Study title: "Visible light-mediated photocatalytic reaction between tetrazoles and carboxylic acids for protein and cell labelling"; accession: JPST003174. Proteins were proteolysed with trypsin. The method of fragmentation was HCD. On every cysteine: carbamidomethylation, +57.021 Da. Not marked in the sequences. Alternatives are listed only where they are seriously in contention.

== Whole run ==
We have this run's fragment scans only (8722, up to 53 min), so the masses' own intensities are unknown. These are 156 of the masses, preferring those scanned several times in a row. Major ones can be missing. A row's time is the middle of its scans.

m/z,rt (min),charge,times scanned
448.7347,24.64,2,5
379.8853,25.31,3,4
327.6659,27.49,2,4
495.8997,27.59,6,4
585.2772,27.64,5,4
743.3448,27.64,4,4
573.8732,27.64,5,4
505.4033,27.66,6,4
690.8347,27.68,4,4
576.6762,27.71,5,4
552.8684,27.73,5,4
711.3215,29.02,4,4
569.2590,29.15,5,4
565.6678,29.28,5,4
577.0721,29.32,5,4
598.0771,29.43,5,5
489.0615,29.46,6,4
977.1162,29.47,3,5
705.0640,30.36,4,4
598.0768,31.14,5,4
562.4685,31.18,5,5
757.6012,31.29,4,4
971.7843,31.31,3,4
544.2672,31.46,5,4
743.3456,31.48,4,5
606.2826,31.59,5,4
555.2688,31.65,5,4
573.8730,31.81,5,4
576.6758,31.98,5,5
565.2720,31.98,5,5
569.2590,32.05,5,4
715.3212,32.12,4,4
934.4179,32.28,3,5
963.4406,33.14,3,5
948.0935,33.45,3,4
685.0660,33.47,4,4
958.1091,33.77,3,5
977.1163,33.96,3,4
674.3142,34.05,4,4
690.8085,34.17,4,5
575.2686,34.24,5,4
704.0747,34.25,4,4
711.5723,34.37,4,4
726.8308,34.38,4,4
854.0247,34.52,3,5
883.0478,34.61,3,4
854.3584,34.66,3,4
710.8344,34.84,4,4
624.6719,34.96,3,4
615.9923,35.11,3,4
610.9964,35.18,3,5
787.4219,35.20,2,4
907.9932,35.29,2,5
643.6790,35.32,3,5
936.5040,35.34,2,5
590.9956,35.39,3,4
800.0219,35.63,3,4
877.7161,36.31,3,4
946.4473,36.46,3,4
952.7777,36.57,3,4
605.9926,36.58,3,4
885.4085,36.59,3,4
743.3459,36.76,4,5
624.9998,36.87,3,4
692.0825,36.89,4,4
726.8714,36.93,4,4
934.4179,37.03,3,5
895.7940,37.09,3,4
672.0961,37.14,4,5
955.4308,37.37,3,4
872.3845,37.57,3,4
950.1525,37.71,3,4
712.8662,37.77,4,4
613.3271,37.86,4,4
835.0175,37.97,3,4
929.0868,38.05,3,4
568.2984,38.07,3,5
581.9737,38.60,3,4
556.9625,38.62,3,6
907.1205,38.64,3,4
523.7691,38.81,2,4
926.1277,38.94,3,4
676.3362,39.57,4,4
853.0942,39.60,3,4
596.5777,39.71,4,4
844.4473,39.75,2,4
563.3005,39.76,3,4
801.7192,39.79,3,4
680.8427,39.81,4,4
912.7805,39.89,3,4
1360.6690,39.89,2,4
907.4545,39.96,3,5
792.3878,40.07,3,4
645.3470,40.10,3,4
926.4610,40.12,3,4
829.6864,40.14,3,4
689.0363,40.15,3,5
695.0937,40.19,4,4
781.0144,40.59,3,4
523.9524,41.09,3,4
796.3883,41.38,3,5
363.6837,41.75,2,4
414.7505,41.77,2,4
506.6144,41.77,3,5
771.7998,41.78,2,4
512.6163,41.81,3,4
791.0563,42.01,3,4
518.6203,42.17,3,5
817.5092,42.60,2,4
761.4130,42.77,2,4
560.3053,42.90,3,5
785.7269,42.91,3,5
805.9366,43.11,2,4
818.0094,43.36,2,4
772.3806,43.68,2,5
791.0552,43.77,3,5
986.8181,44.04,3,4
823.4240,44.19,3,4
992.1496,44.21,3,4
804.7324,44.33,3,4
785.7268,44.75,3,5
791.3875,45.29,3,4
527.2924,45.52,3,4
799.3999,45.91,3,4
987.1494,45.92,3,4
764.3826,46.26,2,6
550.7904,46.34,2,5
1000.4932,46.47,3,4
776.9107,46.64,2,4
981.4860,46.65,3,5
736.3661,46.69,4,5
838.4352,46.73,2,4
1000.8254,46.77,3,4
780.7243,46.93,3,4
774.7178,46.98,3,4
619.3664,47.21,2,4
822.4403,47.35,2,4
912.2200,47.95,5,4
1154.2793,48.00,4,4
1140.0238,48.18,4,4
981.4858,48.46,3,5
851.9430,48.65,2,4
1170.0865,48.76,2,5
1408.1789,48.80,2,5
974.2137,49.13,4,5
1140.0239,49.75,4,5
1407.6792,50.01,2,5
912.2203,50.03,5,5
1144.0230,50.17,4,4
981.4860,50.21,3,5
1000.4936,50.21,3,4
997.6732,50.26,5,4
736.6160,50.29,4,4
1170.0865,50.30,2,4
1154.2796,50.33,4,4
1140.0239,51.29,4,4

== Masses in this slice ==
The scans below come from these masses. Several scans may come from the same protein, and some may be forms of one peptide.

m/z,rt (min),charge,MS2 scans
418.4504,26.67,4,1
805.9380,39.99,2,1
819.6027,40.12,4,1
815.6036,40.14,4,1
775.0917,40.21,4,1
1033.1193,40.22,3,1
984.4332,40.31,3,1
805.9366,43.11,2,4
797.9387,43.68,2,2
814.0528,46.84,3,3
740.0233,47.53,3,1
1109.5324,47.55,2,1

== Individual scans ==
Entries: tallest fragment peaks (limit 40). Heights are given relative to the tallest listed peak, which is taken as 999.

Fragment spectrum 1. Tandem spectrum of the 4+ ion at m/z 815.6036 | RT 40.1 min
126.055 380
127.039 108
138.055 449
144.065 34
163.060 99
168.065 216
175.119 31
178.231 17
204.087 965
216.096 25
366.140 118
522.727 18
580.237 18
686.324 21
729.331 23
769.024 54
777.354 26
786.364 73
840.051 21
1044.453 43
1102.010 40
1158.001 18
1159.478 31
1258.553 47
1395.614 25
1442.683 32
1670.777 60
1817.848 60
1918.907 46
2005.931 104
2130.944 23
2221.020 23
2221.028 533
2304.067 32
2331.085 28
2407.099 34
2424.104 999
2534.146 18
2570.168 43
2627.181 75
Rank 1: TN[Glycan:HexNAc2Hex3Fuc1]STFVEALVDHAKEECDR
Match confidence: fairly confident
Competing matches: none
Source protein: Prosaposin (PSAP, P26779, Bos taurus)
Assignments: oxonium HexNAc fragment at 138.055; oxonium HexNAc fragment at 144.065; oxonium HexNAc-2H2O at 168.065; y(1)+ at 175.119; oxonium HexNAc at 204.087; b(2)+ at 216.096; oxonium HexHexNAc at 366.140; y(8)++ at 522.727; y(9)++ at 580.237; y(11)++ at 686.324; y(13)-H2O++ at 777.354; y(13)++ at 786.364; y(8)+ at 1044.453; y(9)+ at 1159.478; y(10)+ at 1258.553; y(12)+ at 1442.683; y(14)+ at 1670.777; y(15)+ at 1817.848; y(16)+ at 1918.907; y(17)+ at 2005.931; Y0+ at 2221.020; Y1+ at 2424.104; Y1+Fuc+ at 2570.168; Y2+ at 2627.181

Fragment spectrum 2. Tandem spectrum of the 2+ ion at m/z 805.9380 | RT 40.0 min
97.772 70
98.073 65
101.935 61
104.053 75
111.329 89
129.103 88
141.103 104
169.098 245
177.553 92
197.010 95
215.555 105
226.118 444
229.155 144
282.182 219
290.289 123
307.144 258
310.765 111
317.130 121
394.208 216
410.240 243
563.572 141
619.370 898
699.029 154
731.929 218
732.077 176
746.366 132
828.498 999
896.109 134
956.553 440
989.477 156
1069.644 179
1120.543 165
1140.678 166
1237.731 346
Rank 1: GCGVPAIQP[Oxidation]VLSGLAR
Match confidence: doubtful
Competing matches: none
Source protein: chymotrypsin (CTRB2, A0AAA9S0M1, Bos taurus), if the peptide is right
Assignments: internal PA-CO at 141.103; internal PA at 169.098; internal PAI at 282.182; internal CGV at 317.130; internal PAIQ at 410.240; y(12)++ at 619.370; y(8)+ at 828.498; y(9)+ at 956.553; y(10)+ at 1069.644; y(11)+ at 1140.678; y(12)+ at 1237.731

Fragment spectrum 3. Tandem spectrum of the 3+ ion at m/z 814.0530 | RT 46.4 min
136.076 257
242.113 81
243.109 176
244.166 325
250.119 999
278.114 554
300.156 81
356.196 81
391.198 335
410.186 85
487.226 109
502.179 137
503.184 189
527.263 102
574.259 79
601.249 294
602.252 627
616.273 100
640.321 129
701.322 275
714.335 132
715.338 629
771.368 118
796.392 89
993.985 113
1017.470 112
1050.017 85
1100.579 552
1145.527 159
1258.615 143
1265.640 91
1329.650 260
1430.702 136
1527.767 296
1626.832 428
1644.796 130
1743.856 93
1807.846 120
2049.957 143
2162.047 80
Rank 1: NYINQYSEVAIQM[Oxidation]VMHMQPK
Match confidence: fairly confident
Competing matches: NYINQYSEVAIQMVM[Oxidation]HMQPK - doubtful
Same sequence; the site is what is uncertain.
Source protein: Prosaposin (PSAP, P26779, Bos taurus)
Assignments (first sequence): Imm-Y at 136.076; internal NQ at 243.109; y(2)+ at 244.166; a(2)+ at 250.119; b(2)+ at 278.114; internal EVA at 300.156; b(3)+ at 391.198; b(4)-H2O+ at 487.226; b(5)-NH3+ at 616.273; y(5)+ at 640.321; y(6)+ at 771.368; y(8)+ at 1017.470; y(9)+ at 1145.527; y(10)+ at 1258.615; y(11)+ at 1329.650; y(14)+ at 1644.796; y(15)-CH4SO+ at 1743.856; y(15)+ at 1807.846; y(17)+ at 2049.957

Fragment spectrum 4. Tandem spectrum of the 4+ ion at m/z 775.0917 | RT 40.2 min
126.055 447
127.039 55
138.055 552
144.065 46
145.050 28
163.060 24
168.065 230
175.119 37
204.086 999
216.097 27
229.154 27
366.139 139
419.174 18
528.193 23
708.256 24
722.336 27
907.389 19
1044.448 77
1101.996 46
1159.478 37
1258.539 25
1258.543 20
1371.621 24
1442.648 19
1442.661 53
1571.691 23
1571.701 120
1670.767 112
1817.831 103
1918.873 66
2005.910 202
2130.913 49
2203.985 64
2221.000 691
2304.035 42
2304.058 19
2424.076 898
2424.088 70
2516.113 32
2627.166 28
Rank 1: TN[Glycan:HexNAc2Hex2Fuc1]STFVEALVDHAKEECDR
Match confidence: fairly confident
Competing matches: none
Source protein: Prosaposin (PSAP, P26779, Bos taurus)
Assignments: oxonium HexNAc fragment at 138.055; oxonium HexNAc fragment at 144.065; oxonium HexNAc-2H2O at 168.065; y(1)+ at 175.119; oxonium HexNAc at 204.086; b(2)+ at 216.097; oxonium HexHexNAc at 366.139; oxonium Hex2HexNAc at 528.193; y(5)+ at 708.256; y(7)+ at 907.389; y(8)+ at 1044.448; y(9)+ at 1159.478; y(10)+ at 1258.543; y(11)+ at 1371.621; y(12)+ at 1442.661; y(13)+ at 1571.701; y(14)+ at 1670.767; y(15)+ at 1817.831; y(16)+ at 1918.873; y(17)+ at 2005.910; Y0+ at 2221.000; Y1+ at 2424.088; Y2+ at 2627.166

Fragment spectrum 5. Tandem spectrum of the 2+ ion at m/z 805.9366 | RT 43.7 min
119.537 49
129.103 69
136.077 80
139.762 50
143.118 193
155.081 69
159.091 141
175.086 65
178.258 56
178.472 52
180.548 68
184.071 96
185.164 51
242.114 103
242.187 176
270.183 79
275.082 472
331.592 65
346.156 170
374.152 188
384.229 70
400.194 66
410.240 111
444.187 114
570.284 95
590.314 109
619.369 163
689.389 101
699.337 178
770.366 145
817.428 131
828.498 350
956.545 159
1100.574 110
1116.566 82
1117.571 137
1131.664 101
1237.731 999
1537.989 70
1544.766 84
Rank 1: GCGVPAIQP[Oxidation]VLSGLAR
Match confidence: doubtful
Competing matches: none
Source protein: chymotrypsin (CTRB2, A0AAA9S0M1, Bos taurus), if the peptide is right
Assignments: internal QP[Oxidation] at 242.114; b(3)+ at 275.082; a(4)+ at 346.156; b(4)+ at 374.152; internal PAIQ at 410.240; y(12)++ at 619.369; y(8)+ at 828.498; y(12)+ at 1237.731

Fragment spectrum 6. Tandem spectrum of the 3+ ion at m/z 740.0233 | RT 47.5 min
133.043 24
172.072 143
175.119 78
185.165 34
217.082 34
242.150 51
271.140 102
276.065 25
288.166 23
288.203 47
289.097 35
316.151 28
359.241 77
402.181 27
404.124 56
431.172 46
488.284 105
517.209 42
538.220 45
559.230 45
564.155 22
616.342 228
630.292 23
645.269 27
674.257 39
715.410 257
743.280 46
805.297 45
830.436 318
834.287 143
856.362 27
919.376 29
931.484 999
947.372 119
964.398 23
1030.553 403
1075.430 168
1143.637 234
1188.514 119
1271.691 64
Rank 1: GNVCQDCIQLVTDVQEALR
Match confidence: confident
Competing matches: none
Source protein: Prosaposin (PSAP, P26779, Bos taurus)
Assignments: Imm-C(cam) at 133.043; b(2)+ at 172.072; y(1)+ at 175.119; internal TD at 217.082; internal IQ at 242.150; b(3)+ at 271.140; internal DC at 276.065; y(2)+ at 288.203; internal CQ at 289.097; internal VTD at 316.151; y(3)+ at 359.241; internal CIQ at 402.181; internal CQD at 404.124; b(4)+ at 431.172; y(4)+ at 488.284; internal QDCI at 517.209; b(5)+ at 559.230; internal CQDC at 564.155; y(5)+ at 616.342; b(6)+ at 674.257; y(6)+ at 715.410; y(7)+ at 830.436; b(7)+ at 834.287; a(8)+ at 919.376; y(8)+ at 931.484; b(8)+ at 947.372; y(9)+ at 1030.553; b(9)+ at 1075.430; y(10)+ at 1143.637; b(10)+ at 1188.514; y(11)+ at 1271.691

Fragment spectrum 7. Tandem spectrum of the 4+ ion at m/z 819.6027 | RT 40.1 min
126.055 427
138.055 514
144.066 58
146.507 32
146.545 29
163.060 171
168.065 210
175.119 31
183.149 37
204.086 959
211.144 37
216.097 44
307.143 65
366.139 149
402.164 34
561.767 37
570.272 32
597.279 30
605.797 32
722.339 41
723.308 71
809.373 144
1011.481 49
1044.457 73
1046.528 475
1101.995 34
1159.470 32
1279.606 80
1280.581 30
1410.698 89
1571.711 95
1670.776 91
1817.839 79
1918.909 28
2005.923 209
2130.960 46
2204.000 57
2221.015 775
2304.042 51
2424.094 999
Rank 1: TN[Glycan:HexNAc2Hex4]STFVEALVDHAKEECDR
Match confidence: fairly confident
Competing matches: none
Source protein: Prosaposin (PSAP, P26779, Bos taurus)
Assignments: oxonium HexNAc fragment at 138.055; oxonium HexNAc fragment at 144.066; oxonium HexNAc-2H2O at 168.065; y(1)+ at 175.119; oxonium HexNAc at 204.086; b(2)+ at 216.097; oxonium HexHexNAc at 366.139; y(8)+ at 1044.457; y(9)+ at 1159.470; y(13)+ at 1571.711; y(14)+ at 1670.776; y(15)+ at 1817.839; y(16)+ at 1918.909; y(17)+ at 2005.923; Y0+ at 2221.015; Y1+ at 2424.094

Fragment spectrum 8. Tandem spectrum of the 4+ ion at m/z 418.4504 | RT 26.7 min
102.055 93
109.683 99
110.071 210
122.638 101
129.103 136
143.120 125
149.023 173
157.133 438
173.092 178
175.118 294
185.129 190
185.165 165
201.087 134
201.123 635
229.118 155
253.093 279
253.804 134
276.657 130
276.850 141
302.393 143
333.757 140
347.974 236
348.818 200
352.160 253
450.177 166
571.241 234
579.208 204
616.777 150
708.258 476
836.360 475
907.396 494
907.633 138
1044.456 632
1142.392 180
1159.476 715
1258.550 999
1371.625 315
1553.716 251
Rank 1: VEALVDHAKEECDR
Match confidence: confident
Competing matches: none
Source protein: Prosaposin (PSAP, P26779, Bos taurus)
Assignments: Imm-E at 102.055; Imm-H at 110.071; internal AL-CO at 157.133; internal EA-CO at 173.092; y(1)+ at 175.118; internal AL at 185.129; internal EA at 201.087; a(2)+ at 201.123; b(2)+ at 229.118; internal DH at 253.093; y(8)+++ at 348.818; internal VDH at 352.160; y(3)+ at 450.177; y(9)-H2O++ at 571.241; y(4)+ at 579.208; y(5)+ at 708.258; y(6)+ at 836.360; y(7)+ at 907.396; y(8)+ at 1044.456; y(9)+ at 1159.476; y(10)+ at 1258.550; y(11)+ at 1371.625; y(13)-H2O+ at 1553.716

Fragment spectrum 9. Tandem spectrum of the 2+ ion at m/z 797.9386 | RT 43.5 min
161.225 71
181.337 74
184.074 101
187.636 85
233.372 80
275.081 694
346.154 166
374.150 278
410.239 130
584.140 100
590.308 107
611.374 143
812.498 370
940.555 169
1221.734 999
Rank 1: GCGVPAIQPVLSGLAR
Match confidence: fairly confident
Competing matches: none
Source protein: chymotrypsin (CTRB2, A0AAA9S0M1, Bos taurus)
Assignments: b(3)+ at 275.081; a(4)+ at 346.154; b(4)+ at 374.150; internal PAIQ at 410.239; y(12)++ at 611.374; y(8)+ at 812.498; y(9)+ at 940.555; y(12)+ at 1221.734

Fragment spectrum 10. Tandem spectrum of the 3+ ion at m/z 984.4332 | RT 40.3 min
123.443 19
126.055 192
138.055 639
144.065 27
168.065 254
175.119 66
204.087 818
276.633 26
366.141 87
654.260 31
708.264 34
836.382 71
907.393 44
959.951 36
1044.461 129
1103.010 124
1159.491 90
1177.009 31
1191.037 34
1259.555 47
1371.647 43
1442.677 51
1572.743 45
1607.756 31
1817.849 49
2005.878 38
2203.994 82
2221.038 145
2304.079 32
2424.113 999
Rank 1: TN[Glycan:HexNAc2Hex2]STFVEALVDHAKEECDR
Match confidence: fairly confident
Competing matches: none
Source protein: Prosaposin (PSAP, P26779, Bos taurus)
Assignments: oxonium HexNAc fragment at 138.055; oxonium HexNAc fragment at 144.065; oxonium HexNAc-2H2O at 168.065; y(1)+ at 175.119; oxonium HexNAc at 204.087; oxonium HexHexNAc at 366.141; y(5)+ at 708.264; y(7)+ at 907.393; y(16)++ at 959.951; y(8)+ at 1044.461; y(9)+ at 1159.491; y(11)+ at 1371.647; y(12)+ at 1442.677; y(15)+ at 1817.849; Y0+ at 2221.038; Y1+ at 2424.113

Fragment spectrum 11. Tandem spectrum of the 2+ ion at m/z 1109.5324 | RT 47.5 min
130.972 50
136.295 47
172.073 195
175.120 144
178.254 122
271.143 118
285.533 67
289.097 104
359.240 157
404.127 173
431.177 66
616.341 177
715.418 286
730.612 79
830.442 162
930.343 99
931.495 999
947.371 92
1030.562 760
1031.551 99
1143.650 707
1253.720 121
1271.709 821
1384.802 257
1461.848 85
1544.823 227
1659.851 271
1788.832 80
The same neutral mass as scan 6, in a different charge state and at about the same time. Recurring here: scan 6's y(3)+, y(5)+, y(6)+, y(7)+, y(8)+, y(9)+, y(10)+ and y(11)+.
Rank 1: GNVCQDCIQLVTDVQEALR
Match confidence: confident
Competing matches: none
Source protein: Prosaposin (PSAP, P26779, Bos taurus)
Assignments: b(2)+ at 172.073; y(1)+ at 175.120; b(3)+ at 271.143; internal CQ at 289.097; y(3)+ at 359.240; internal CQD at 404.127; b(4)+ at 431.177; y(5)+ at 616.341; y(6)+ at 715.418; y(7)+ at 830.442; b(8)-NH3+ at 930.343; y(8)+ at 931.495; b(8)+ at 947.371; y(9)+ at 1030.562; y(10)+ at 1143.650; y(11)+ at 1271.709; y(12)+ at 1384.802; y(13)+ at 1544.823; y(14)+ at 1659.851

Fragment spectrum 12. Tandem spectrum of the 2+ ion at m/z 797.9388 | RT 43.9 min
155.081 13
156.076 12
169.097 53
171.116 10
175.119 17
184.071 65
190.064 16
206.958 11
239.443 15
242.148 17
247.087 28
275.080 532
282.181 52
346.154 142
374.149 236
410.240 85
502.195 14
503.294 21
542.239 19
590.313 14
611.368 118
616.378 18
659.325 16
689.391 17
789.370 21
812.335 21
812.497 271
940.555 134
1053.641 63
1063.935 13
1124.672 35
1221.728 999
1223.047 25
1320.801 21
Same precursor as scan 9 and at about the same time. Shared peaks include that scan's b(3)+, b(4)+, y(8)+, y(9)+, y(12)+ and y(12)++.
Rank 1: GCGVPAIQPVLSGLAR
Match confidence: confident
Competing matches: none
Source protein: chymotrypsin (CTRB2, A0AAA9S0M1, Bos taurus)
Assignments: internal PA at 169.097; y(1)+ at 175.119; a(2)+ at 190.064; internal IQ at 242.148; a(3)+ at 247.087; b(3)+ at 275.080; internal PAI at 282.181; a(4)+ at 346.154; b(4)+ at 374.149; internal PAIQ at 410.240; y(5)+ at 503.294; b(6)+ at 542.239; y(12)++ at 611.368; y(6)+ at 616.378; y(8)+ at 812.497; y(9)+ at 940.555; y(10)+ at 1053.641; y(11)+ at 1124.672; y(12)+ at 1221.728; y(13)+ at 1320.801

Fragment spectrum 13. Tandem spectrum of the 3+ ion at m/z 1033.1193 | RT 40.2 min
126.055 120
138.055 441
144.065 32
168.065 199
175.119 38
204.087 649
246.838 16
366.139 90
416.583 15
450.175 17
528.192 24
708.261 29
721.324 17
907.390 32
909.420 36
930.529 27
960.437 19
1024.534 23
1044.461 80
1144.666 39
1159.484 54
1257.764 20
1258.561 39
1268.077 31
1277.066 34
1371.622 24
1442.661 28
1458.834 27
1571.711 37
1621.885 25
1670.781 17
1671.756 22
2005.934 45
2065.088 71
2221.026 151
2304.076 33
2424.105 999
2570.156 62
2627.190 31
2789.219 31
Rank 1: TN[Glycan:HexNAc2Hex2Fuc1]STFVEALVDHAKEECDR
Match confidence: fairly confident
Competing matches: none
Source protein: Prosaposin (PSAP, P26779, Bos taurus)
Assignments: oxonium HexNAc fragment at 138.055; oxonium HexNAc fragment at 144.065; oxonium HexNAc-2H2O at 168.065; y(1)+ at 175.119; oxonium HexNAc at 204.087; oxonium HexHexNAc at 366.139; y(3)+ at 450.175; oxonium Hex2HexNAc at 528.192; y(5)+ at 708.261; y(7)+ at 907.390; y(15)++ at 909.420; y(8)+ at 1044.461; y(9)+ at 1159.484; y(10)+ at 1258.561; y(11)+ at 1371.622; y(12)+ at 1442.661; y(13)+ at 1571.711; y(14)+ at 1670.781; y(17)+ at 2005.934; Y0+ at 2221.026; Y1+ at 2424.105; Y1+Fuc+ at 2570.156; Y2+ at 2627.190; Y3+ at 2789.219

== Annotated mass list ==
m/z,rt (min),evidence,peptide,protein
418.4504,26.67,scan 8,VEALVDHAKEECDR,PSAP
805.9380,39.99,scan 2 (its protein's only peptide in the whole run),GCGVPAIQP[Oxidation]VLSGLAR (only a guess),"CTRB2, if the peptide is right (rests on one peptide)"
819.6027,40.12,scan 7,TN[Glycan:HexNAc2Hex4]STFVEALVDHAKEECDR,PSAP
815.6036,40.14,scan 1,TN[Glycan:HexNAc2Hex3Fuc1]STFVEALVDHAKEECDR,PSAP
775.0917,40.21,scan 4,TN[Glycan:HexNAc2Hex2Fuc1]STFVEALVDHAKEECDR,PSAP
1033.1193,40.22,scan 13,TN[Glycan:HexNAc2Hex2Fuc1]STFVEALVDHAKEECDR,PSAP
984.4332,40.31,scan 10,TN[Glycan:HexNAc2Hex2]STFVEALVDHAKEECDR,PSAP
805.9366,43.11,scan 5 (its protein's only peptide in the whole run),GCGVPAIQP[Oxidation]VLSGLAR (only a guess),"CTRB2, if the peptide is right (rests on one peptide)"
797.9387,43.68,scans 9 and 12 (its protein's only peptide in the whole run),GCGVPAIQPVLSGLAR,CTRB2 (rests on one peptide)
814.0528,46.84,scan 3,NYINQYSEVAIQM[Oxidation]VMHMQPK (site uncertain),PSAP
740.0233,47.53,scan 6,GNVCQDCIQLVTDVQEALR,PSAP
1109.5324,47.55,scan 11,GNVCQDCIQLVTDVQEALR,PSAP

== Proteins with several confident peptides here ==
- Scans 1, 3, 4, 6, 7, 8, 10, 11 and 13: 4 peptides of Prosaposin (PSAP, P26779, Bos taurus). These scans cover residues 196-233 and 244-263 of its 525 residues.